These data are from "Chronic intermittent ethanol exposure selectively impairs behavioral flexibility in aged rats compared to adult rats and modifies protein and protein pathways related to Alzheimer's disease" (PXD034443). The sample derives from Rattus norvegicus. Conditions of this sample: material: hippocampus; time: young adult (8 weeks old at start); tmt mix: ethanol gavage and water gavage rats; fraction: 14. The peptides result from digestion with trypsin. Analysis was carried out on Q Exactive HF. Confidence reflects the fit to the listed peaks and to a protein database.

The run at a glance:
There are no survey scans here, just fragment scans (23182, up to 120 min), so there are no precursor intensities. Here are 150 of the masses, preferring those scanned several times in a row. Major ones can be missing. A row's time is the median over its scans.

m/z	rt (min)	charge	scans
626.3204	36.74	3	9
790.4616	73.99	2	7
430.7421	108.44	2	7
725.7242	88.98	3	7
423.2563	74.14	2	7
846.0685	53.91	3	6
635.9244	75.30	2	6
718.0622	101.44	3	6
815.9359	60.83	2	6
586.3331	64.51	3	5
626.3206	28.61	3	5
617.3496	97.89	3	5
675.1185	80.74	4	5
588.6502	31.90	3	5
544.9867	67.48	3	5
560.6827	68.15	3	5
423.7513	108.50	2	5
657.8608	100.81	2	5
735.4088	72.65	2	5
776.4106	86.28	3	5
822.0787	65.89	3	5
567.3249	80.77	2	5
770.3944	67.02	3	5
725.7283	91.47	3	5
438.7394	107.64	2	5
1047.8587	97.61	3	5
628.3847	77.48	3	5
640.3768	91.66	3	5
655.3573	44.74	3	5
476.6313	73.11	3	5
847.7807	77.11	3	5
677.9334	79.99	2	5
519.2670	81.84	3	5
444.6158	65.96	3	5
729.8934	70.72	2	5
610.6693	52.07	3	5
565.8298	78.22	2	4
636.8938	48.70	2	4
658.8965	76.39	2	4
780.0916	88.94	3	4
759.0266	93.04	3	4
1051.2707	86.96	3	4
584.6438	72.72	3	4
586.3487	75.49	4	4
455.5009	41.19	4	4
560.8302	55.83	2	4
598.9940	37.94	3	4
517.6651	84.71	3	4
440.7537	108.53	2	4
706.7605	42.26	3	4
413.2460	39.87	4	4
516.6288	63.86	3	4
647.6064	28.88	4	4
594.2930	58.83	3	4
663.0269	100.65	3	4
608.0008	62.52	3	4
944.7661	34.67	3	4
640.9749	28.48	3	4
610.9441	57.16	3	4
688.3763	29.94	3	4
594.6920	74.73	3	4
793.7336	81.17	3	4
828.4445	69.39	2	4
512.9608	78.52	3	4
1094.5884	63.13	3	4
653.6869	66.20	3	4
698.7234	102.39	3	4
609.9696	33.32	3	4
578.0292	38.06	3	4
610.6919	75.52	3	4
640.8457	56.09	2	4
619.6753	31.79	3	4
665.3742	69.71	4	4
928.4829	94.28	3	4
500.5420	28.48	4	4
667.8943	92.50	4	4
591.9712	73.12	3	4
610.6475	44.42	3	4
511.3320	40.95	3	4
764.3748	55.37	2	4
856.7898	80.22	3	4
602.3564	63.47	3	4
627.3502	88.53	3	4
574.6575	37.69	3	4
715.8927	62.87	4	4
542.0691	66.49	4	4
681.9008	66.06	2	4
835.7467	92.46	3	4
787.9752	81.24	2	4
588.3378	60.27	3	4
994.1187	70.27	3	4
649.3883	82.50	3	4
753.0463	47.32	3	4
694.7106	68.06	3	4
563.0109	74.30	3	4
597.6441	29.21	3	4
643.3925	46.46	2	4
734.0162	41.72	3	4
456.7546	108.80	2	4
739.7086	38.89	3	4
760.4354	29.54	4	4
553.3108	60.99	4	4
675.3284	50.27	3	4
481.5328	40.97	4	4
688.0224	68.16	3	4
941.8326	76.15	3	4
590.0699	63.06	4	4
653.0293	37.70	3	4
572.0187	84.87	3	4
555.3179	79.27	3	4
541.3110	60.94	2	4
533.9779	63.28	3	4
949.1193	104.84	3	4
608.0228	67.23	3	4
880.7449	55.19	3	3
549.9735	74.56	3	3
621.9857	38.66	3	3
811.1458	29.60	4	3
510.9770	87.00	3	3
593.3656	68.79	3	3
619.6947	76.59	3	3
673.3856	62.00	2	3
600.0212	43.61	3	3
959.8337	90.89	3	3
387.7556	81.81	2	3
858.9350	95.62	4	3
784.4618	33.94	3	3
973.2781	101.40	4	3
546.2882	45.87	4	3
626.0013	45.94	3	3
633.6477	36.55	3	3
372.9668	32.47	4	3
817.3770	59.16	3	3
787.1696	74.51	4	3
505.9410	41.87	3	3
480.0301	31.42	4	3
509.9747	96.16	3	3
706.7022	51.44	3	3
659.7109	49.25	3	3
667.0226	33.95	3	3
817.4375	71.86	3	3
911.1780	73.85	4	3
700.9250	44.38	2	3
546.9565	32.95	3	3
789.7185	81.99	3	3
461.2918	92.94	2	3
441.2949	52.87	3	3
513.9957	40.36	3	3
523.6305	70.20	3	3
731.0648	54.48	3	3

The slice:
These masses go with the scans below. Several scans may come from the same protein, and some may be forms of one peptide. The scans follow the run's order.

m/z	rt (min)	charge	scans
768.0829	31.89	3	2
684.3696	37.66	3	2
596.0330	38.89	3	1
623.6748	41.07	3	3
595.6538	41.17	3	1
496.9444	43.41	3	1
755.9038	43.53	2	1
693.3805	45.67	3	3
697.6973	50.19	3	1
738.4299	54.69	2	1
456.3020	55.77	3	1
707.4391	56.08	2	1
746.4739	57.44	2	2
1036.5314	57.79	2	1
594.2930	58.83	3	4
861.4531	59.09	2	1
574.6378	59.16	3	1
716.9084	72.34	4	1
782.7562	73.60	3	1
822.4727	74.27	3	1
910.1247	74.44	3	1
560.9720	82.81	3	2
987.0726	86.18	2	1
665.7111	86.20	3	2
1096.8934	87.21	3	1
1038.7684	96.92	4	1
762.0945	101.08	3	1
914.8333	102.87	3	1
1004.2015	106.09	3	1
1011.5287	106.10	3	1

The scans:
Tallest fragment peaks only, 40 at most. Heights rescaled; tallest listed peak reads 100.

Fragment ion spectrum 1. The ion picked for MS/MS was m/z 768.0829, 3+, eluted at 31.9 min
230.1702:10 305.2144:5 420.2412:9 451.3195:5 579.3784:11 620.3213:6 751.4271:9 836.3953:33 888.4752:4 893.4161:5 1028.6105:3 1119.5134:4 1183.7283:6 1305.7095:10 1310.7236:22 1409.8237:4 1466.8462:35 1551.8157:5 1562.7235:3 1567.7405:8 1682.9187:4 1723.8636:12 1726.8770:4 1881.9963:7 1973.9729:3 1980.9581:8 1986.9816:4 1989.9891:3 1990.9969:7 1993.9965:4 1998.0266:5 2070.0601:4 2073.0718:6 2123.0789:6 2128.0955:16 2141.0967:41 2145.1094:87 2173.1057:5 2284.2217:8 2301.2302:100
Interpreted peaks:
451.3195  y1 +K[+304.2071]
579.3784  y2 +Q
751.4271  y4 +GD
1183.7283  y5 +K[+304.2071]
1409.8237  y7 +PE
1466.8462  y8 +G
1682.9187  y10 +TD
420.2412  b1 +[+304.2071]-D
620.3213  b3 +AE
836.3953  b5 +TD
893.4161  b6 +G
1119.5134  b8 +PE
1551.8157  b9 +K[+304.2071]
1723.8636  b11 +GD
305.2144  tag ion
Call: [+304.2071]-DAETDGPEK[+304.2071]GDQK[+304.2071] [0.99]
Source protein: Pumilio RNA-binding family member 2 (Pum2, A0A0G2K8F9)

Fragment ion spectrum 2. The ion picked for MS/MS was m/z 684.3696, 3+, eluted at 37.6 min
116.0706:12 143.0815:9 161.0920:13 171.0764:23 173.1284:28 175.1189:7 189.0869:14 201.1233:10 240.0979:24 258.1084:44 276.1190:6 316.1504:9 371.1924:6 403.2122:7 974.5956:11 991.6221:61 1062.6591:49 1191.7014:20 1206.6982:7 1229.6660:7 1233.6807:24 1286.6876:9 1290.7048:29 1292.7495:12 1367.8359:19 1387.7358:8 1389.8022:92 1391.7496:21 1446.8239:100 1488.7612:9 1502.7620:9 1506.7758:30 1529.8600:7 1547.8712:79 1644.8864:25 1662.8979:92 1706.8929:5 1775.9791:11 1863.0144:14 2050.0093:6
Interpreted peaks:
175.1189  y1 +R
991.6221  y6
1062.6591  y7 +A
1191.7014  y8 +E
1292.7495  y9 +T
1389.8022  y10 +P
1446.8239  y11 +G
1547.8712  y12 +T
1662.8979  y13 +D
1775.9791  y14 +I
1863.0144  y15 +S
189.0869  b2 +ST
276.1190  b3 +S
974.5956  y6-NH3
1529.8600  y12-H2O
1644.8864  y13-H2O
171.0764  b2-H2O
258.1084  b3-H2O
371.1924  b4-H2O
161.0920  a2
173.1284  int(SI-CO)
201.1233  int(SI)
316.1504  int(SID)
Call: STSIDTGPTEAPSSLK[+304.2071]R [0.99]
Source protein: Intersectin-1 (Itsn1, Q9WVE9)

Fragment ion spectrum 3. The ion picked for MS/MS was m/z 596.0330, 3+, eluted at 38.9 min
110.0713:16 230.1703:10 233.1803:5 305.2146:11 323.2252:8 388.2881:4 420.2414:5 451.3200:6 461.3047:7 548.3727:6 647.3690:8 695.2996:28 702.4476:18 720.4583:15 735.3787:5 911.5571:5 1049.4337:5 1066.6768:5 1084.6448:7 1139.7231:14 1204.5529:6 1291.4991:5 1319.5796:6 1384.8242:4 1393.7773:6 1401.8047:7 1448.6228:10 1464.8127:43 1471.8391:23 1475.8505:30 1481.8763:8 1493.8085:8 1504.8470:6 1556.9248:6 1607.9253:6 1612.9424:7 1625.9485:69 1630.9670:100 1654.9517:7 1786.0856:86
Interpreted peaks:
451.3200  y1 +K[+304.2071]
548.3727  y2 +P
702.4476  y4 +PG
1139.7231  y8
1384.8242  y11 +SSA
647.3690  b4
1084.6448  b8
461.3047  a2
1786.0856  precursor
305.2146  tag ion
Call: [+304.2071]-PSSAPALRPGPK[+304.2071] [0.85]; or something else [0.15]
Source protein: Microtubule-associated protein 4 (Map4, Q5M7W5)

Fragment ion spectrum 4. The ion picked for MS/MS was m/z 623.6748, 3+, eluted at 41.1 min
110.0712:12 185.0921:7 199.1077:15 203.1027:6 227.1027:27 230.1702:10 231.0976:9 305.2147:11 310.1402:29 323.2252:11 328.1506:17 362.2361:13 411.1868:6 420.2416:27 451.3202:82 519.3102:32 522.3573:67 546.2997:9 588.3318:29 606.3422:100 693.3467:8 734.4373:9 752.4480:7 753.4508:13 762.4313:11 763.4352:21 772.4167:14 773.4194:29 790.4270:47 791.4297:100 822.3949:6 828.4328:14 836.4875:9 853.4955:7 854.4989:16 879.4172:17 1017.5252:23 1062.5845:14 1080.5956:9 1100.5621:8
Interpreted peaks:
451.3202  y1 +K[+304.2071]
522.3573  y2 +A
752.4480  y4 +ET
853.4955  y5 +T
420.2416  b1 +[+304.2071]-D
519.3102  b2 +V
606.3422  b3 +S
790.4270  b5 +PS
734.4373  y4-H2O
588.3318  b3-H2O
772.4167  b5-H2O
762.4313  a5
185.0921  int(SP)
199.1077  int(PE-CO)
203.1027  int(ET-CO)
227.1027  int(PE)
231.0976  int(ET)
310.1402  int(PET-H2O)
328.1506  int(PET)
411.1868  int(PSPE)
305.2147  tag ion
Call: [+304.2071]-DVSPSPETETAK[+304.2071] [0.99]
Source protein: Microtubule-associated protein 4 (Map4, Q5M7W5)

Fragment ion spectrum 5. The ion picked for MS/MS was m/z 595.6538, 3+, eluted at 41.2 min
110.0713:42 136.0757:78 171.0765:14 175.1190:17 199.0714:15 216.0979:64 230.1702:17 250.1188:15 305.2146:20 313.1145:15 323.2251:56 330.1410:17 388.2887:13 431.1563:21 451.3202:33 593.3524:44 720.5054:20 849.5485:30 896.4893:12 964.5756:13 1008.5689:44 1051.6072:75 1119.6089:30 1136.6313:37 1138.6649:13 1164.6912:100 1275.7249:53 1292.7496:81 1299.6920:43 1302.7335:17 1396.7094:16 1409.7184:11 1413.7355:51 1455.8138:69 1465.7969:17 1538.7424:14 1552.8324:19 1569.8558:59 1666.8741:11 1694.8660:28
Interpreted peaks:
451.3202  y1 +K[+304.2071]
720.5054  y3 +LR
849.5485  y4 +E
964.5756  y5 +D
1051.6072  y6 +S
1164.6912  y7 +L
1292.7496  y8 +Q
1455.8138  y9 +Y
1569.8558  y10 +N
216.0979  b2 +TN
330.1410  b3 +N
1275.7249  y8-NH3
1552.8324  y10-NH3
1666.8741  y11-NH3
199.0714  b2-NH3
313.1145  b3-NH3
136.0757  immonium Y
305.2146  tag ion
Call: TNNYQLSDELRK[+304.2071] [0.99]
Source protein: GRIP1-associated protein 1 (Gripap1, Q9JHZ4)

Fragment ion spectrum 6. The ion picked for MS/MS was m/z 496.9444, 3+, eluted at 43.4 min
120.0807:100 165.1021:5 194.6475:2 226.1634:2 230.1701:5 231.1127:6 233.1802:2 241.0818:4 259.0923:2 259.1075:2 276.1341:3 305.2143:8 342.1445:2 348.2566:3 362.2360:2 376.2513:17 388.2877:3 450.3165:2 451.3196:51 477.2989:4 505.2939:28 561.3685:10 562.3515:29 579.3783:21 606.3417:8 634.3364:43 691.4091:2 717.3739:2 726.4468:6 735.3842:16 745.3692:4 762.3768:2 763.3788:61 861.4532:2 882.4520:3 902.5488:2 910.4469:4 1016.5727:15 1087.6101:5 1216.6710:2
Interpreted peaks:
451.3196  y1 +K[+304.2071]
226.1634  y1^2
579.3783  y2 +Q
726.4468  y3 +F
376.2513  b1 +[+304.2071]-A
505.2939  b2 +E
634.3364  b3 +E
763.3788  b4 +E
910.4469  b5 +F
561.3685  y2-H2O
562.3515  y2-NH3
745.3692  b4-H2O
348.2566  a1
477.2989  a2
606.3417  a3
735.3842  a4
882.4520  a5
241.0818  int(EE-H2O)
259.0923  int(EE)
276.1341  int(FQ)
120.0807  immonium F
305.2143  tag ion
Call: [+304.2071]-AEEEFQK[+304.2071] [0.99]
Source protein: Amphiphysin (Amph, O08838) (or a close relative)

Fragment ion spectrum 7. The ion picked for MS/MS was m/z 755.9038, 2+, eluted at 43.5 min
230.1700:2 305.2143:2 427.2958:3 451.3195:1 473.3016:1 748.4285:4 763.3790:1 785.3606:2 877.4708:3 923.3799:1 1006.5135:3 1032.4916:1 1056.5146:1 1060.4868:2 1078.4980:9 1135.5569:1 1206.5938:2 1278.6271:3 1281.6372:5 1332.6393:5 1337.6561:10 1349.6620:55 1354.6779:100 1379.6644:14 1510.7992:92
Interpreted peaks:
451.3195  y1 +K[+304.2071]
877.4708  y4 +E[+21.9819]FQ
1006.5135  y5 +E
1135.5569  y6 +E
785.3606  b4
1060.4868  b6 +FQ
1032.4916  a6
1510.7992  precursor
305.2143  tag ion
Call: [+304.2071]-AEEEFQK[+304.2071] plus a sodium ion in place of a proton (+21.982 Da), site not determined [0.40]; or something else [0.60]
Source protein: Amphiphysin (Amph, O08838) (or a close relative), if the peptide is right

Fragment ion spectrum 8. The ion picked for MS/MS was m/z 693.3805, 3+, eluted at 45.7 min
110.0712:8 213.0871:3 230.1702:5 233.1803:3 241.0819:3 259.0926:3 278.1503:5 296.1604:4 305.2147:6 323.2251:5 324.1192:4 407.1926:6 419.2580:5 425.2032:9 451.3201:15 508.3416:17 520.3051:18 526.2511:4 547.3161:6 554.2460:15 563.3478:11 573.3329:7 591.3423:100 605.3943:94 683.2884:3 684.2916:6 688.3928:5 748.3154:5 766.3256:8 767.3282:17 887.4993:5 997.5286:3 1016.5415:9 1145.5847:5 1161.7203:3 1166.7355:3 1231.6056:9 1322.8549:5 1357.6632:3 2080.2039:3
Interpreted peaks:
451.3201  y1 +K[+304.2071]
508.3416  y2 +G
605.3943  y3 +P
419.2580  b1 +[+304.2071]-N
520.3051  b2 +T
591.3423  b3 +A
688.3928  b4 +P
573.3329  b3-H2O
997.5286  b7-H2O
563.3478  a3
241.0819  int(EE-H2O)
259.0926  int(EE)
278.1503  int(PPT-H2O)
296.1604  int(PPT)
425.2032  int(PPTE)
554.2460  int(PPTEE)
683.2884  int(PPTEEE)
305.2147  tag ion
Call: [+304.2071]-NTAPPTEEETVPGK[+304.2071] [0.99]
Source protein: Microtubule-associated protein 4 (Map4, Q5M7W5)

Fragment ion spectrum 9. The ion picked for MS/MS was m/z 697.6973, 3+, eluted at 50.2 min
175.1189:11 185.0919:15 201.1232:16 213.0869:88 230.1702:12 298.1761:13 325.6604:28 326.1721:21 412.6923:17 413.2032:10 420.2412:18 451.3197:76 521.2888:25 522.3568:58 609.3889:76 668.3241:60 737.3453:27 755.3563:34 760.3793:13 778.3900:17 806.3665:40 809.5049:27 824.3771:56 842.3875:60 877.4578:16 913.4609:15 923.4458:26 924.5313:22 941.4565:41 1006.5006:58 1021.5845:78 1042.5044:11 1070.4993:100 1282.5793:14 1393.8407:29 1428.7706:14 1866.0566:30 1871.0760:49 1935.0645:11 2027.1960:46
Interpreted peaks:
451.3197  y1 +K[+304.2071]
522.3568  y2 +A
609.3889  y3 +S
809.5049  y5 +IS
924.5313  y6 +D
1021.5845  y7 +P
420.2412  b1 +[+304.2071]-D
521.2888  b2 +T
668.3241  b3 +M[+15.9949]
755.3563  b4 +S
842.3875  b5 +S
941.4565  b6 +V
1070.4993  b7 +E
1282.5793  b9 +PD
737.3453  b4-H2O
778.3900  b5-CH4SO
824.3771  b5-H2O
877.4578  b6-CH4SO
923.4458  b6-H2O
1006.5006  b7-CH4SO
913.4609  a6
1042.5044  a7
185.0919  int(PD-CO)
201.1232  int(IS)
213.0869  int(PD)
326.1721  int(VEP)
413.2032  int(SVEP)
Call: [+304.2071]-DTM[+15.9949]SSVEPDISSAK[+304.2071] [0.99]
Source protein: Microtubule-associated protein 4 (Map4, Q5M7W5)

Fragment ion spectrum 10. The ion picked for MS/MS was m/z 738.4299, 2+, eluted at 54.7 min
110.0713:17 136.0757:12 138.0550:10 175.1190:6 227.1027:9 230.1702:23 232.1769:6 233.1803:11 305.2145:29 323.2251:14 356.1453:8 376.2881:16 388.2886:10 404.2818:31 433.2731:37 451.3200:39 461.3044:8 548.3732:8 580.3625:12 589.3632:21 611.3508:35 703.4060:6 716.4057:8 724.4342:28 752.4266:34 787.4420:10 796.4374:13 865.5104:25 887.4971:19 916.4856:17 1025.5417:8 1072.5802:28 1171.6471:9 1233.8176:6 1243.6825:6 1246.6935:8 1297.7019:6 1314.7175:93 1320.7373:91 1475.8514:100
Interpreted peaks:
451.3200  y1 +K[+304.2071]
611.3508  y2 +C[+57.0215]
724.4342  y3 +I
887.4971  y4 +Y
1072.5802  y6 +GQ
404.2818  b1 +[+304.2071]-V
461.3044  b2 +G
589.3632  b3 +Q
752.4266  b4 +Y
865.5104  b5 +I
1025.5417  b6 +C[+57.0215]
376.2881  a1
1475.8514  precursor
136.0757  immonium Y
305.2145  tag ion
Call: [+304.2071]-VGQYIC[+57.0215]K[+304.2071] [0.99]
Source protein: TM2 domain containing 1 (Predicted), isoform CRA_a (Tm2d1, A6JRK6)

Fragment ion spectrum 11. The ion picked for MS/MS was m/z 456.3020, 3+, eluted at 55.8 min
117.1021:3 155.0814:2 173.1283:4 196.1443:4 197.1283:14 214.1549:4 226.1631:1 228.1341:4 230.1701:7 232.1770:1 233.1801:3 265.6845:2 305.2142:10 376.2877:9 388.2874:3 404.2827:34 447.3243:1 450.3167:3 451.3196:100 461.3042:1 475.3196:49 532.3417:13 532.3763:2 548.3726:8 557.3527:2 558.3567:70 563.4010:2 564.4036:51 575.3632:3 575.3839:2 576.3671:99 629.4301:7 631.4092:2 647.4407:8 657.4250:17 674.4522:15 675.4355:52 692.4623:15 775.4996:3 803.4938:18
Interpreted peaks:
451.3196  y1 +K[+304.2071]
226.1631  y1^2
564.4036  y2 +I
692.4623  y3 +Q
404.2827  b1 +[+304.2071]-V
475.3196  b2 +A
576.3671  b3 +T
675.4355  b4 +V
803.4938  b5 +Q
674.4522  y3-H2O
558.3567  b3-H2O
657.4250  b4-H2O
376.2877  a1
447.3243  a2
548.3726  a3
647.4407  a4
775.4996  a5
228.1341  int(VQ)
305.2142  tag ion
Call: [+304.2071]-VATVQIK[+304.2071] [0.99]
Source protein: Microtubule-associated protein 4 (Map4, Q5M7W5)

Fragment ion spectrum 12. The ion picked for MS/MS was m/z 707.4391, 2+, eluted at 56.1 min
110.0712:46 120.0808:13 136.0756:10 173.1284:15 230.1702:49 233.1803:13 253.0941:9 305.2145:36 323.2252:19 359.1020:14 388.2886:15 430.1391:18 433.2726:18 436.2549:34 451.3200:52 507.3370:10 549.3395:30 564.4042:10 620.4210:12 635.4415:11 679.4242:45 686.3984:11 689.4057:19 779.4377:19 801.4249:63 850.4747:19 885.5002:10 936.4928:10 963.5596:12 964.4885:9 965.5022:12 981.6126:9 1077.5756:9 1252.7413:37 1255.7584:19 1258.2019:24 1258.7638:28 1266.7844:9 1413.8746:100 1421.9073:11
Interpreted peaks:
451.3200  y1 +K[+304.2071]
564.4042  y2 +L
635.4415  y3 +A
981.6126  y6 +FAQ
433.2726  b1 +[+304.2071]-Q
779.4377  b4 +FAQ
850.4747  b5 +A
963.5596  b6 +L
1413.8746  precursor
120.0808  immonium F
305.2145  tag ion
Call: [+304.2071]-QFAQALK[+304.2071] [0.98]
Source protein: 6-phosphofructo-2-kinase/fructose-2,6-bisphosphatase 2 (Pfkfb2, Q9JJH5)

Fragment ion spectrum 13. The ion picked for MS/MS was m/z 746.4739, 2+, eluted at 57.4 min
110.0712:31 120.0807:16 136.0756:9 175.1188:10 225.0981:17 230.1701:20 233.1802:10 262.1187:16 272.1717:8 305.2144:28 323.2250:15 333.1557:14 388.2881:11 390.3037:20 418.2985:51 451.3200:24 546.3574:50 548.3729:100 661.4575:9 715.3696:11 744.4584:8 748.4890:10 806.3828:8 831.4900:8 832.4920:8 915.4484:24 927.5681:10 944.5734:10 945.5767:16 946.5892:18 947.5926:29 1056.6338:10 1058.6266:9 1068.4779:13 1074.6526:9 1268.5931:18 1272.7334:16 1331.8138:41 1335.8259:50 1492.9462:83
Interpreted peaks:
451.3200  y1 +K[+304.2071]
548.3729  y2 +P
661.4575  y3 +L
748.4890  y4 +S
946.5892  y6 +PT
1074.6526  y7 +Q
418.2985  b1 +[+304.2071]-I
546.3574  b2 +Q
744.4584  b4 +PT
831.4900  b5 +S
944.5734  b6 +L
1056.6338  y7-H2O
390.3037  a1
305.2144  tag ion
832.4920  b5+i
Call: [+304.2071]-IQPTSLPK[+304.2071] [0.99]
Source protein: Microtubule-associated protein 4 (Map4, Q5M7W5)

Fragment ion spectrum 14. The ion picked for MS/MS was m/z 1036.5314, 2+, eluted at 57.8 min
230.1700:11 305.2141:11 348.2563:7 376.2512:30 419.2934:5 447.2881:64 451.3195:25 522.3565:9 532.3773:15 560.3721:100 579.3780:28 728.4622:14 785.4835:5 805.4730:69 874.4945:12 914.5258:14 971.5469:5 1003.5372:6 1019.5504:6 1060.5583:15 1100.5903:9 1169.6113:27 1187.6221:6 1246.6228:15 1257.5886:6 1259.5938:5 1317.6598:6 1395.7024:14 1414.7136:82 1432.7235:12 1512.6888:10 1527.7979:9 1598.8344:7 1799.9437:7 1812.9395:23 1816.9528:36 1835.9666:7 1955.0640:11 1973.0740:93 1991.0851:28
Interpreted peaks:
451.3195  y1 +K[+304.2071]
522.3565  y2 +A
579.3780  y3 +G
805.4730  y5 +PE
1512.6888  y12
376.2512  b1 +[+304.2071]-A
447.2881  b2 +A
560.3721  b3 +L
728.4622  b5 +PA
785.4835  b6 +G
914.5258  b7 +E
971.5469  b8 +G
1100.5903  b9 +E
874.4945  y6-H3PO4
1003.5372  y7-H3PO4
1060.5583  y8-H3PO4
1246.6228  y10-H3PO4
1317.6598  y11-H3PO4
1414.7136  y12-H3PO4
1527.7979  y13-H3PO4
1598.8344  y14-H3PO4
1169.6113  b10-H3PO4
1395.7024  b12-H3PO4
348.2563  a1
419.2934  a2
532.3773  a3
305.2141  tag ion
Call: [+304.2071]-AALPAGEGES[+79.9663]PEGAK[+304.2071] [0.99]
Source protein: Amphiphysin (Amph, O08838)

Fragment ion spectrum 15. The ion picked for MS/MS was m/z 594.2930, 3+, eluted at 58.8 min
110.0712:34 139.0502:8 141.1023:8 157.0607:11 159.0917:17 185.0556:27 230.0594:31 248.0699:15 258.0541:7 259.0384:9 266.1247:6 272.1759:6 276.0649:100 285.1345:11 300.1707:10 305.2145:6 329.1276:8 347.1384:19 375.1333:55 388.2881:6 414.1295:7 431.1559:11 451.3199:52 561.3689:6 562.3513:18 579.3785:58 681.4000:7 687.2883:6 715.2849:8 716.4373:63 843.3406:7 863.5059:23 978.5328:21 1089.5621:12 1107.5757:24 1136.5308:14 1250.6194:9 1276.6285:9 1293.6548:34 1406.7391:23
Interpreted peaks:
451.3199  y1 +K[+304.2071]
579.3785  y2 +Q
716.4373  y3 +H
863.5059  y4 +F
978.5328  y5 +D
1107.5757  y6 +E
1293.6548  y7 +W
1406.7391  y8 +L
276.0649  b2 +C[+57.0215]D
375.1333  b3 +V
561.3689  y2-H2O
562.3513  y2-NH3
1089.5621  y6-H2O
1276.6285  y7-NH3
258.0541  b2-H2O
248.0699  a2
347.1384  a3
266.1247  int(HQ)
272.1759  int(LW-CO)
285.1345  int(FH)
300.1707  int(LW)
431.1559  int(WED)
110.0712  immonium H
159.0917  immonium W
305.2145  tag ion
Call: C[+57.0215]DVLWEDFHQK[+304.2071] [0.99]
Source protein: Amphiphysin (Amph, O08838)

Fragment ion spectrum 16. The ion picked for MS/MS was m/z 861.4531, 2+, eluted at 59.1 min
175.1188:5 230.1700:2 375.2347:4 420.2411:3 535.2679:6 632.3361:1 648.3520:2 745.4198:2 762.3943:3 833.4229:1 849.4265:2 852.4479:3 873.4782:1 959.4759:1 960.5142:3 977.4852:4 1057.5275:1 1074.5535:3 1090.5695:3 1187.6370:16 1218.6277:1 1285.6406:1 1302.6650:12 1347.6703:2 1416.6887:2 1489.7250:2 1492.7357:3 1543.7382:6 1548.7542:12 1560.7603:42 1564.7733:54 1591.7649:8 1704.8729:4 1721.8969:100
Interpreted peaks:
175.1188  y1 +R
375.2347  y3 +SL
632.3361  y5 +QE
745.4198  y6 +L
873.4782  y7 +Q
960.5142  y8 +S
1074.5535  y9 +N
1187.6370  y10 +L
1302.6650  y11 +D
420.2411  b1 +[+304.2071]-D
535.2679  b2 +D
648.3520  b3 +L
762.3943  b4 +N
849.4265  b5 +S
977.4852  b6 +Q
1090.5695  b7 +L
1218.6277  b8 +Q
1347.6703  b9 +E
1057.5275  y9-NH3
1285.6406  y11-NH3
959.4759  b6-H2O
1416.6887  b10-H2O
852.4479  precursor-H2O^2
1721.8969  precursor
Call: [+304.2071]-DDLNSQLQESLR [0.99]
Source protein: GRIP1-associated protein 1 (Gripap1, Q9JHZ4)

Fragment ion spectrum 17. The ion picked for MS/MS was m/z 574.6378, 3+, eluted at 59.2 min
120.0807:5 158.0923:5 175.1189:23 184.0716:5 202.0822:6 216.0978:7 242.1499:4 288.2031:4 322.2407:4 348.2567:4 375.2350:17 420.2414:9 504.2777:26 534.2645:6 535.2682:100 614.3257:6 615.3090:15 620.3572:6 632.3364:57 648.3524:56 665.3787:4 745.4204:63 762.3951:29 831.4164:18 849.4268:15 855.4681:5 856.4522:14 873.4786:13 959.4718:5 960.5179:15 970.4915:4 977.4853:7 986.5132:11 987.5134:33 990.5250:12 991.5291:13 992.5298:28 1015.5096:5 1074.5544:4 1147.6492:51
The same neutral mass as scan 16, at another charge and at about the same time. The peaks in common include that scan's b6, y1, y3, y5, y6, y7, y8 and y9.
Interpreted peaks:
175.1189  y1 +R
288.2031  y2 +L
375.2350  y3 +S
504.2777  y4 +E
632.3364  y5 +Q
745.4204  y6 +L
873.4786  y7 +Q
960.5179  y8 +S
1074.5544  y9 +N
420.2414  b1 +[+304.2071]-D
535.2682  b2 +D
648.3524  b3 +L
762.3951  b4 +N
849.4268  b5 +S
977.4853  b6 +Q
158.0923  y1-NH3
614.3257  y5-H2O
615.3090  y5-NH3
855.4681  y7-H2O
856.4522  y7-NH3
831.4164  b5-H2O
959.4718  b6-H2O
620.3572  a3
184.0716  int(NS-H2O)
202.0822  int(NS)
216.0978  int(SQ)
242.1499  int(QL)
Call: [+304.2071]-DDLNSQLQESLR [0.99]
Source protein: GRIP1-associated protein 1 (Gripap1, Q9JHZ4)

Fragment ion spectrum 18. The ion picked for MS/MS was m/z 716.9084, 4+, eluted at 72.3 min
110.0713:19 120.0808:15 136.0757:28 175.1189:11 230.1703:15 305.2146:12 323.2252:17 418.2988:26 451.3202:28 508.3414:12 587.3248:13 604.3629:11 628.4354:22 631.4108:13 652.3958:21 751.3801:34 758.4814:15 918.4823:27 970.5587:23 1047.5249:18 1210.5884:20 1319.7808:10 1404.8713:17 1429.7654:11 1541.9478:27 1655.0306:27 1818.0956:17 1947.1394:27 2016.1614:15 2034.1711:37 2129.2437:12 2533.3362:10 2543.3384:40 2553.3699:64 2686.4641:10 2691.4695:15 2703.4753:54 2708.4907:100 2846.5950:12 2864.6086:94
Interpreted peaks:
175.1189  y1 +R
587.3248  y5
918.4823  y8 +SLM
1047.5249  y9 +E
1210.5884  y10 +Y
1541.9478  b5
1655.0306  b6 +L
1818.0956  b7 +Y
1947.1394  b8 +E
2034.1711  b9 +S
2016.1614  b9-H2O
2129.2437  b10-H2O
2864.6086  precursor
136.0757  immonium Y
305.2146  tag ion
Call: [+304.2071]-K[+304.2071]K[+304.2071]ENELYESLMNIANR [0.90]
Source protein: Dual serine/threonine and tyrosine protein kinase (Dstyk, Q6XUX2)

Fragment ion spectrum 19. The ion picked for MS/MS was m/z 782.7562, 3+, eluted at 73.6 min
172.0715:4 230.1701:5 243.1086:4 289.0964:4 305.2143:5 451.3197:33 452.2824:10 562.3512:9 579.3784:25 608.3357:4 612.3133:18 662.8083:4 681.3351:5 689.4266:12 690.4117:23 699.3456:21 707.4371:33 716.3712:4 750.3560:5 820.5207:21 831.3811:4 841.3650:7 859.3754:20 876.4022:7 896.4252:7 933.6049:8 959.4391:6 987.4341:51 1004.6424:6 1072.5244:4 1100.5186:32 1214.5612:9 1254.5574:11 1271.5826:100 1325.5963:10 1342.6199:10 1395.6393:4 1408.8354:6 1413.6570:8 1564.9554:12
Interpreted peaks:
451.3197  y1 +K[+304.2071]
579.3784  y2 +Q
707.4371  y3 +Q
820.5207  y4 +I
933.6049  y5 +L
1004.6424  y6 +A
452.2824  b1 +[+304.2071]-F
612.3133  b2 +C[+57.0215]
699.3456  b3 +S
859.3754  b4 +C[+57.0215]
987.4341  b5 +Q
1100.5186  b6 +L
1214.5612  b7 +N
1271.5826  b8 +G
1342.6199  b9 +A
1413.6570  b10 +A
562.3512  y2-NH3
689.4266  y3-H2O
690.4117  y3-NH3
681.3351  b3-H2O
841.3650  b4-H2O
1254.5574  b8-NH3
1325.5963  b9-NH3
1395.6393  b10-H2O
831.3811  a4
959.4391  a5
1072.5244  a6
172.0715  int(NG)
243.1086  int(NGA)
289.0964  int(C[+57.0215]Q)
305.2143  tag ion
Call: [+304.2071]-FC[+57.0215]SC[+57.0215]QLNGAALIQQK[+304.2071] [0.60]; or [+304.2071]-FC[+57.0215]SC[+57.0215]QLNGAALLQQK[+304.2071] [0.40]
I/L variants: identical fragment masses.
Source protein: Intersectin-1 (Itsn1, Q9WVE9)

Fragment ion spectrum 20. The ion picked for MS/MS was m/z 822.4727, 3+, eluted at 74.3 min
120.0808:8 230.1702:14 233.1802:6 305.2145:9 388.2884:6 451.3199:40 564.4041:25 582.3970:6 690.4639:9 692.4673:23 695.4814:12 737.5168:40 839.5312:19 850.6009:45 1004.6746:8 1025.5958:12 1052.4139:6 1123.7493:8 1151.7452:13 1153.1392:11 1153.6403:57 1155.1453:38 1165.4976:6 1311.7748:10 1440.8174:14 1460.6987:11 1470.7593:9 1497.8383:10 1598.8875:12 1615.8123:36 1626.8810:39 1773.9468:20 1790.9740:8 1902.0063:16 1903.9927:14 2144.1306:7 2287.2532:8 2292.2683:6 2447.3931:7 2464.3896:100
Interpreted peaks:
451.3199  y1 +K[+304.2071]
564.4041  y2 +I
692.4673  y3 +Q
839.5312  y4 +F
1025.5958  y6 +GE
1615.8123  y11
737.5168  b1 +[+304.2071]-K[+304.2071]
850.6009  b2 +I
1004.6746  b4 +PG
1151.7452  b5 +F
1311.7748  b6 +C[+57.0215]
1440.8174  b7 +E
1497.8383  b8 +G
1626.8810  b9 +E
1773.9468  b10 +F
1902.0063  b11 +Q
1123.7493  a5
1598.8875  a9
120.0808  immonium F
305.2145  tag ion
Call: [+304.2071]-K[+304.2071]IPGFC[+57.0215]EGEFQIK[+304.2071] [0.99]
Source protein: Serine incorporator 3 (Serinc3, Q5U2V2)

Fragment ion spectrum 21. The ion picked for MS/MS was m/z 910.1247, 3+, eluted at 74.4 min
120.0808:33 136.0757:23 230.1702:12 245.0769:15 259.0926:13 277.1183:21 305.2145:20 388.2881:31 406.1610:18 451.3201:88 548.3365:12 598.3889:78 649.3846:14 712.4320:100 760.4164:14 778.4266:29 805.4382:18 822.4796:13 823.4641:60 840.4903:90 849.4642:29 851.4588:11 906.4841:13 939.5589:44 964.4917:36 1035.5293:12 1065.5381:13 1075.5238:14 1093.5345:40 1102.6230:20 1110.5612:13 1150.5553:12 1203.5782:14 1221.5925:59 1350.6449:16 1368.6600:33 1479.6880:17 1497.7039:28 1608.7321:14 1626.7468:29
Interpreted peaks:
451.3201  y1 +K[+304.2071]
598.3889  y2 +F
712.4320  y3 +N
840.4903  y4 +Q
939.5589  y5 +V
1102.6230  y6 +Y
849.4642  b5
964.4917  b6 +D
1093.5345  b7 +E
1221.5925  b8 +Q
1368.6600  b9 +F
1497.7039  b10 +E
1626.7468  b11 +E
822.4796  y4-H2O
823.4641  y4-NH3
1075.5238  b7-H2O
1203.5782  b8-H2O
1350.6449  b9-H2O
1479.6880  b10-H2O
1608.7321  b11-H2O
1065.5381  a7
245.0769  int(DE)
259.0926  int(EE)
277.1183  int(FE)
406.1610  int(FEE)
548.3365  int(K[+304.2071]D)
649.3846  int(TK[+304.2071]D)
778.4266  int(DETK[+304.2071])
805.4382  int(K[+304.2071]DEQ)
120.0808  immonium F
136.0757  immonium Y
305.2145  tag ion
Call: ADETK[+304.2071]DEQFEEYVQNFK[+304.2071] [0.99]
Source protein: Amphiphysin (Amph, O08838)

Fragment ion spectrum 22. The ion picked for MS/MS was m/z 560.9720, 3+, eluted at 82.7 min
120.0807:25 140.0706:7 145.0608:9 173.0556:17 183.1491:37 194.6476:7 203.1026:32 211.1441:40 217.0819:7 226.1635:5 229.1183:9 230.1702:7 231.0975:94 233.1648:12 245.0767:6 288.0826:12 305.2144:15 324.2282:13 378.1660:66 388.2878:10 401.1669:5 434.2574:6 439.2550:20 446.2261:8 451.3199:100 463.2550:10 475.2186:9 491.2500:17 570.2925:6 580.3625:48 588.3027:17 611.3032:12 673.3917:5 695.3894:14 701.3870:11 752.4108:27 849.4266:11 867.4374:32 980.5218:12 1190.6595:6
Interpreted peaks:
451.3199  y1 +K[+304.2071]
226.1635  y1^2
580.3625  y2 +E
695.3894  y3 +D
752.4108  y4 +G
867.4374  y5 +D
980.5218  y6 +L
1190.6595  y8 +PL
231.0975  b2 +TE
378.1660  b3 +F
491.2500  b4 +I
588.3027  b5 +P
701.3870  b6 +L
849.4266  y5-H2O
570.2925  b5-H2O
203.1026  a2
463.2550  a4
673.3917  a6
145.0608  int(DG-CO)
173.0556  int(DG)
183.1491  int(IP-CO)
211.1441  int(IP)
217.0819  int(DE-CO)
229.1183  int(LD)
245.0767  int(DE)
288.0826  int(DGD)
324.2282  int(IPL)
401.1669  int(LDGD)
439.2550  int(PLLD)
611.3032  int(PLLDGD)
120.0807  immonium F
305.2144  tag ion
Call: TEFIPLLDGDEK[+304.2071] [0.99]
Source protein: Microtubule-associated protein 4 (Map4, Q5M7W5)

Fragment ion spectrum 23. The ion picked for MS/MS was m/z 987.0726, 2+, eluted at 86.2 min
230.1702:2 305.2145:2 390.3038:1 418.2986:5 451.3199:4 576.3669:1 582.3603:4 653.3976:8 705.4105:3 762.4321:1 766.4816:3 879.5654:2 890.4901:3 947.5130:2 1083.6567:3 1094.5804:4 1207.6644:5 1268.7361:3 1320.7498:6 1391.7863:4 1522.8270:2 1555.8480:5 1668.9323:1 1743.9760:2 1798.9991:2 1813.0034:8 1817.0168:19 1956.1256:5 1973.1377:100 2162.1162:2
Interpreted peaks:
451.3199  y1 +K[+304.2071]
582.3603  y2 +M
653.3976  y3 +A
766.4816  y4 +I
879.5654  y5 +L
1083.6567  y7 +GF
1268.7361  y9 +GQ
1555.8480  y12 +GTE
418.2986  b1 +[+304.2071]-I
576.3669  b3 +GT
705.4105  b4 +E
762.4321  b5 +G
890.4901  b6 +Q
947.5130  b7 +G
1094.5804  b8 +F
1207.6644  b9 +L
1320.7498  b10 +I
1391.7863  b11 +A
1522.8270  b12 +M
390.3038  a1
1973.1377  precursor
305.2145  tag ion
Call: [+304.2071]-IGTEGQGFLIAMK[+304.2071] [0.99]
Source protein: Isobutyryl-CoA dehydrogenase, mitochondrial (Acad8, A0A8I5ZQL5)

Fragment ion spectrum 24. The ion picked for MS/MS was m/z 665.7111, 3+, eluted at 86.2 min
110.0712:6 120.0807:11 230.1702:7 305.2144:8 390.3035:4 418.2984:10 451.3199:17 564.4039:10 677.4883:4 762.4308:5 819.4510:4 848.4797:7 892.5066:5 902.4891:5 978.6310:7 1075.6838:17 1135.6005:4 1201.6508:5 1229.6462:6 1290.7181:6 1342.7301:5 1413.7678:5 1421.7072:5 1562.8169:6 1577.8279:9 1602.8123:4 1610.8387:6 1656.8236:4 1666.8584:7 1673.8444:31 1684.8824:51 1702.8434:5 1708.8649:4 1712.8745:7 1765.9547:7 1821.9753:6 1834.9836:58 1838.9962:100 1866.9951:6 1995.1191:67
Interpreted peaks: nothing assigned
Call: no reliable match

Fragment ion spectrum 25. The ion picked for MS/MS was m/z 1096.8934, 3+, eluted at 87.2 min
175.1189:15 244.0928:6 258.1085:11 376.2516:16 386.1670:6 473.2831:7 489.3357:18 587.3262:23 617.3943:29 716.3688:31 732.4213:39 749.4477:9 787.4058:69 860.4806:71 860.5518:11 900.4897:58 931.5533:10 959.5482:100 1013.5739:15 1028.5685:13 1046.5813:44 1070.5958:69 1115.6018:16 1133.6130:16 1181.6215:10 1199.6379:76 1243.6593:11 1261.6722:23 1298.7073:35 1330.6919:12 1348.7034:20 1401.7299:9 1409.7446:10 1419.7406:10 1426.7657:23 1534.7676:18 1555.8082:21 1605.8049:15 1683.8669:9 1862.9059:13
Interpreted peaks:
175.1189  y1 +R
473.2831  y4 +NAL
587.3262  y5 +N
716.3688  y6 +E
787.4058  y7 +A
900.4897  y8 +L
1013.5739  y9 +L
1070.5958  y10 +G
1199.6379  y11 +E
1298.7073  y12 +V
1426.7657  y13 +Q
1555.8082  y14 +E
1683.8669  y15 +Q
376.2516  b1 +[+304.2071]-A
489.3357  b2 +L
617.3943  b3 +Q
732.4213  b4 +D
860.4806  b5 +Q
959.5482  b6 +V
1046.5813  b7 +S
1133.6130  b8 +S
1261.6722  b9 +Q
1348.7034  b10 +S
1419.7406  b11 +A
1534.7676  b12 +D
1605.8049  b13 +A
1862.9059  b15 +QE
1181.6215  y11-H2O
1409.7446  y13-NH3
1028.5685  b7-H2O
1115.6018  b8-H2O
1243.6593  b9-H2O
1330.6919  b10-H2O
1401.7299  b11-H2O
931.5533  a6
244.0928  int(QD)
258.1085  int(QE)
386.1670  int(QEQ)
Call: [+304.2071]-ALQDQVSSQSADAQEQVEGLLAENNALR [0.99]
Source protein: GRIP1-associated protein 1 (Gripap1, Q9JHZ4)

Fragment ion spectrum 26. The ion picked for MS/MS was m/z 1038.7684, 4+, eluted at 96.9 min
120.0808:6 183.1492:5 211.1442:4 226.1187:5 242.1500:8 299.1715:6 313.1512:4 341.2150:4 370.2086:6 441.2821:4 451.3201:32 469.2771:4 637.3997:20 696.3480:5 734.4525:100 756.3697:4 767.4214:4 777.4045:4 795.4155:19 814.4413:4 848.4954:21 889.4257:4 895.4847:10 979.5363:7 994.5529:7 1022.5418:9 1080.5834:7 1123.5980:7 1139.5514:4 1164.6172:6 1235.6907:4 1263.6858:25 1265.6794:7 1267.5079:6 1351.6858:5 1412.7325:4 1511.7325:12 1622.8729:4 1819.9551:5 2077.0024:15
Interpreted peaks:
451.3201  y1 +K[+304.2071]
637.3997  y2 +W
734.4525  y3 +P
848.4954  y4 +N
979.5363  y5 +M
1080.5834  y6 +T
1412.7325  y9 +FGQ
1622.8729  y11 +PL
242.1500  b2 +LQ
299.1715  b3 +G
370.2086  b4 +A
469.2771  b5 +V
1164.6172  b11
1263.6858  b12 +V
1819.9551  b17
441.2821  a5
1235.6907  a12
183.1492  int(PL-CO)
211.1442  int(PL)
226.1187  int(PQ)
313.1512  int(PQS)
696.3480  int(PFVHTN)
120.0808  immonium F
Call: LQGAVPFVHTNVPQSMLSFDC[+57.0215]SNPLFGQTMNPWK[+304.2071] [0.90]
Source protein: Fatty-acid amide hydrolase 1 (Faah, P97612)

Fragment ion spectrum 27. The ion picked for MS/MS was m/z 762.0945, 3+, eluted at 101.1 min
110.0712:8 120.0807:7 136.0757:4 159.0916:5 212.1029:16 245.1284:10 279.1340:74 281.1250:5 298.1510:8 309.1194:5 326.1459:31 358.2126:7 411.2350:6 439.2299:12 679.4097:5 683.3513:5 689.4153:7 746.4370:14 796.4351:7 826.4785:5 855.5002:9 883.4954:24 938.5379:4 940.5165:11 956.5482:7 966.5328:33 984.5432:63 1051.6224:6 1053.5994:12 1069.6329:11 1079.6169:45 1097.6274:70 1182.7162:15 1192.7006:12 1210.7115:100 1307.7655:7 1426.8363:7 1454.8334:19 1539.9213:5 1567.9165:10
Interpreted peaks:
279.1340  y2 +PY
689.4153  b4
746.4370  b5 +G
883.4954  b6 +H
984.5432  b7 +T
1097.6274  b8 +L
1210.7115  b9 +I
1307.7655  b10 +P
1454.8334  b11 +F
1567.9165  b12 +L
966.5328  b7-H2O
1079.6169  b8-H2O
1192.7006  b9-H2O
855.5002  a6
956.5482  a7
1069.6329  a8
1182.7162  a9
1426.8363  a11
1539.9213  a12
212.1029  int(PN)
245.1284  int(PF)
326.1459  int(PNN)
358.2126  int(IPF)
439.2299  int(LPNN)
683.3513  int(PFLPNN)
110.0712  immonium H
120.0807  immonium F
136.0757  immonium Y
Call: [+304.2071]-LEAAGHTLIPFLPNNIPY [0.99]
Source protein: Fatty-acid amide hydrolase 1 (Faah, P97612)

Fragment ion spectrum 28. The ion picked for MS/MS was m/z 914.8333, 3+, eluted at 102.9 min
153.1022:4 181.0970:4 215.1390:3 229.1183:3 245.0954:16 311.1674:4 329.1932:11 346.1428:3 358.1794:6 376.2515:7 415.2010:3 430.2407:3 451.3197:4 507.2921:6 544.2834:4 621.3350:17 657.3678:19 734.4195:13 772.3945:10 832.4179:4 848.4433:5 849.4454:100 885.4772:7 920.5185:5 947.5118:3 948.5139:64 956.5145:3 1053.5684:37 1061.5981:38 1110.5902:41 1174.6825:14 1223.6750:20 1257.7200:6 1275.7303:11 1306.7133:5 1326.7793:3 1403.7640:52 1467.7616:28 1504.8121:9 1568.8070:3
Interpreted peaks:
329.1932  y3 +PGR
430.2407  y4 +T
544.2834  y5 +N
657.3678  y6 +L
772.3945  y7 +D
885.4772  y8 +L
956.5145  y9 +A
1053.5684  y10 +P
1110.5902  y11 +G
1223.6750  y12 +L
1467.7616  y14 +PM[+15.9949]
1568.8070  y15 +T
376.2515  b1 +[+304.2071]-A
507.2921  b2 +M
621.3350  b3 +N
734.4195  b4 +L
849.4454  b5 +D
948.5139  b6 +V
1061.5981  b7 +L
1174.6825  b8 +L
1275.7303  b9 +T
1306.7133  y13-CH4SO
1403.7640  y14-CH4SO
1504.8121  y15-CH4SO
832.4179  b5-NH3
1257.7200  b9-H2O
920.5185  a6
215.1390  int(LT)
229.1183  int(LD)
245.0954  int(PM[+15.9949])
346.1428  int(TPM[+15.9949])
358.1794  int(PM[+15.9949]L)
415.2010  int(PM[+15.9949]LG)
Call: [+304.2071]-AMNLDVLLTPM[+15.9949]LGPALDLNTPGR [0.99]
Source protein: Fatty-acid amide hydrolase 1 (Faah, P97612)

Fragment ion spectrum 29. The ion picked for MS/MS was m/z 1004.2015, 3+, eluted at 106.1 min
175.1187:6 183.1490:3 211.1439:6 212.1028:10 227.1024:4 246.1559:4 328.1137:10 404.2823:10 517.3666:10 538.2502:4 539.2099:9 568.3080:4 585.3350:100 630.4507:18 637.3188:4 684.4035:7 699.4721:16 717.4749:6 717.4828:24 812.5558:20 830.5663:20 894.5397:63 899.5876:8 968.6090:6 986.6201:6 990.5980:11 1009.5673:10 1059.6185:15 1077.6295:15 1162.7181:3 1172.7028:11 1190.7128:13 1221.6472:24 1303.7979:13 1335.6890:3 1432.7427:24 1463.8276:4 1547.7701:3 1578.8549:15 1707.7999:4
Interpreted peaks:
175.1187  y1 +R
246.1559  y2 +A
585.3350  y5 +PEI
684.4035  y6 +V
894.5397  y8 +PL
1009.5673  y9 +D
1221.6472  y11 +PD
1335.6890  y12 +N
1432.7427  y13 +P
1547.7701  y14 +D
1707.7999  y15 +C[+57.0215]
404.2823  b1 +[+304.2071]-V
517.3666  b2 +L
630.4507  b3 +L
717.4828  b4 +S
830.5663  b5 +I
990.5980  b6 +C[+57.0215]
1077.6295  b7 +S
1190.7128  b8 +L
1303.7979  b9 +L
1463.8276  b10 +C[+57.0215]
1578.8549  b11 +D
568.3080  y5-NH3
699.4721  b4-H2O
812.5558  b5-H2O
1059.6185  b7-H2O
1172.7028  b8-H2O
1162.7181  a8
183.1490  int(PL-CO)
211.1439  int(PL)
212.1028  int(PN)
227.1024  int(PE)
328.1137  int(PDD)
538.2502  int(PDDPL)
539.2099  int(PNPDD)
637.3188  int(PDDPLV)
Call: [+304.2071]-VLLSIC[+57.0215]SLLC[+57.0215]DPNPDDPLVPEIAR [0.99]
Source protein: Ubiquitin-conjugating enzyme E2 D2 (Ube2d2, P62839) (or a close relative)

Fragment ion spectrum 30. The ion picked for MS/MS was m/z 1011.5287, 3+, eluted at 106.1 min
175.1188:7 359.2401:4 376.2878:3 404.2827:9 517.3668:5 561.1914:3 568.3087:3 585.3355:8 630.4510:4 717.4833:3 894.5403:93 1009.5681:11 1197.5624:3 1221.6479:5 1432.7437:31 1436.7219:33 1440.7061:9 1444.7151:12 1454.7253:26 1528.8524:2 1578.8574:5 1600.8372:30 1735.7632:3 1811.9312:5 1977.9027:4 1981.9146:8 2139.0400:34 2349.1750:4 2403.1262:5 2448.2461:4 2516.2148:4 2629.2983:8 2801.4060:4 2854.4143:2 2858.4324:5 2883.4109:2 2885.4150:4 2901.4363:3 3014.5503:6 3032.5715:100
Against scan 29, this peptide measures about 21.98 Da heavier. Recurring here: that scan's b3, b4, y1, y5, y8, y9, y11 and y13. Shifted by that mass: that scan's b11 to 1600.8372.
Interpreted peaks:
175.1188  y1 +R
359.2401  y3 +IA
585.3355  y5 +PE
894.5403  y8 +PLV
1009.5681  y9 +D
1221.6479  y11 +PD
1432.7437  y13 +PN
2403.1262  y21
2516.2148  y22 +L
2629.2983  y23 +L
404.2827  b1 +[+304.2071]-V
517.3668  b2 +L
630.4510  b3 +L
717.4833  b4 +S
1600.8372  b11
1811.9312  b13 +PN
2139.0400  b16 +PDD
2349.1750  b18 +PL
2448.2461  b19 +V
568.3087  y5-NH3
376.2878  a1
3032.5715  precursor
Call: [+304.2071]-VLLSIC[+57.0215]SLLC[+57.0215]DPNPDDPLVPEIAR with a sodium ion in place of a proton (+21.982 Da); the site is not settled [0.90]
Source protein: Ubiquitin-conjugating enzyme E2 D2 (Ube2d2, P62839) (or a close relative)

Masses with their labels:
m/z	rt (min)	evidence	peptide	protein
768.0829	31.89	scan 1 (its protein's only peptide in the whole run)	[+304.2071]-DAETDGPEK[+304.2071]GDQK[+304.2071]	Pum2 (rests on one peptide)
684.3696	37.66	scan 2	STSIDTGPTEAPSSLK[+304.2071]R	Itsn1
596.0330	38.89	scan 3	[+304.2071]-PSSAPALRPGPK[+304.2071]	Map4
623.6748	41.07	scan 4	[+304.2071]-DVSPSPETETAK[+304.2071]	Map4
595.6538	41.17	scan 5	TNNYQLSDELRK[+304.2071]	Gripap1
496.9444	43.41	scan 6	[+304.2071]-AEEEFQK[+304.2071]	Amph (or a close relative)
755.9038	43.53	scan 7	[+304.2071]-AEEEFQK[+304.2071] with a sodium ion in place of a proton (+21.982 Da) (unlocalised) (only a guess)	Amph (or a close relative), if the peptide is right
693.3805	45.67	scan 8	[+304.2071]-NTAPPTEEETVPGK[+304.2071]	Map4
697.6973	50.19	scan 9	[+304.2071]-DTM[+15.9949]SSVEPDISSAK[+304.2071]	Map4
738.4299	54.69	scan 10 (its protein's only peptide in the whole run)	[+304.2071]-VGQYIC[+57.0215]K[+304.2071]	Tm2d1 (rests on one peptide)
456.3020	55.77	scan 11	[+304.2071]-VATVQIK[+304.2071]	Map4
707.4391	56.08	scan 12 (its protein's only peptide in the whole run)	[+304.2071]-QFAQALK[+304.2071]	Pfkfb2 (rests on one peptide)
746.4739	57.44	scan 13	[+304.2071]-IQPTSLPK[+304.2071]	Map4
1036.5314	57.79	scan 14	[+304.2071]-AALPAGEGES[+79.9663]PEGAK[+304.2071]	Amph
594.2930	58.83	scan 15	C[+57.0215]DVLWEDFHQK[+304.2071]	Amph
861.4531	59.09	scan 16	[+304.2071]-DDLNSQLQESLR	Gripap1
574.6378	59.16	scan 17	[+304.2071]-DDLNSQLQESLR	Gripap1
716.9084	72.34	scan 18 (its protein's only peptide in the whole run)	[+304.2071]-K[+304.2071]K[+304.2071]ENELYESLMNIANR	Dstyk (rests on one peptide)
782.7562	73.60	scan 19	[+304.2071]-FC[+57.0215]SC[+57.0215]QLNGAALIQQK[+304.2071] (I or L uncertain)	Itsn1
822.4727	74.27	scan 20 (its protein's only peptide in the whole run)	[+304.2071]-K[+304.2071]IPGFC[+57.0215]EGEFQIK[+304.2071]	Serinc3 (rests on one peptide)
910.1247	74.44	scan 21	ADETK[+304.2071]DEQFEEYVQNFK[+304.2071]	Amph
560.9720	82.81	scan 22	TEFIPLLDGDEK[+304.2071]	Map4
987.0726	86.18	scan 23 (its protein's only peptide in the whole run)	[+304.2071]-IGTEGQGFLIAMK[+304.2071]	Acad8 (rests on one peptide)
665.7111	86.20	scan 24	unlabelled	-
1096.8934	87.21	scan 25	[+304.2071]-ALQDQVSSQSADAQEQVEGLLAENNALR	Gripap1
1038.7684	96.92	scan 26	LQGAVPFVHTNVPQSMLSFDC[+57.0215]SNPLFGQTMNPWK[+304.2071]	Faah
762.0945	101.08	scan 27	[+304.2071]-LEAAGHTLIPFLPNNIPY	Faah
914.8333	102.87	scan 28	[+304.2071]-AMNLDVLLTPM[+15.9949]LGPALDLNTPGR	Faah
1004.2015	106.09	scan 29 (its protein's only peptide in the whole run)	[+304.2071]-VLLSIC[+57.0215]SLLC[+57.0215]DPNPDDPLVPEIAR	Ube2d2 (or a close relative) (rests on one peptide)
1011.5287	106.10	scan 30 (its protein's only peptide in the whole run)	[+304.2071]-VLLSIC[+57.0215]SLLC[+57.0215]DPNPDDPLVPEIAR, carrying a sodium ion in place of a proton (+21.982 Da) at an undetermined site	Ube2d2 (or a close relative) (rests on one peptide)

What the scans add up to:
- Scans 2 and 19: 2 peptides of Intersectin-1 (Itsn1, Q9WVE9). These scans cover residues 968-984 and 1324-1338 of its 1713 residues.
- Scans 3, 4, 8, 9, 11, 13 and 22: 7 peptides of Microtubule-associated protein 4 (Map4, Q5M7W5). These scans cover residues 45-56, 320-347, 518-529, 559-565, 691-698 and 765-776 of its 1057 residues.
- Scans 5, 16, 17 and 25: 3 peptides of GRIP1-associated protein 1 (Gripap1, Q9JHZ4). These scans cover residues 22-33, 308-335 and 381-392 of its 837 residues.
- Scans 6, 14, 15 and 21: 4 peptides of Amphiphysin (Amph, O08838). These scans cover residues 31-47, 102-112, 169-175 and 487-501 of its 683 residues. 1 of the peptides could also come from a close relative. Scan 7 may belong here too.
- Scans 26, 27 and 28: 3 peptides of Fatty-acid amide hydrolase 1 (Faah, P97612). These scans cover residues 176-209, 353-370 and 464-486 of its 579 residues.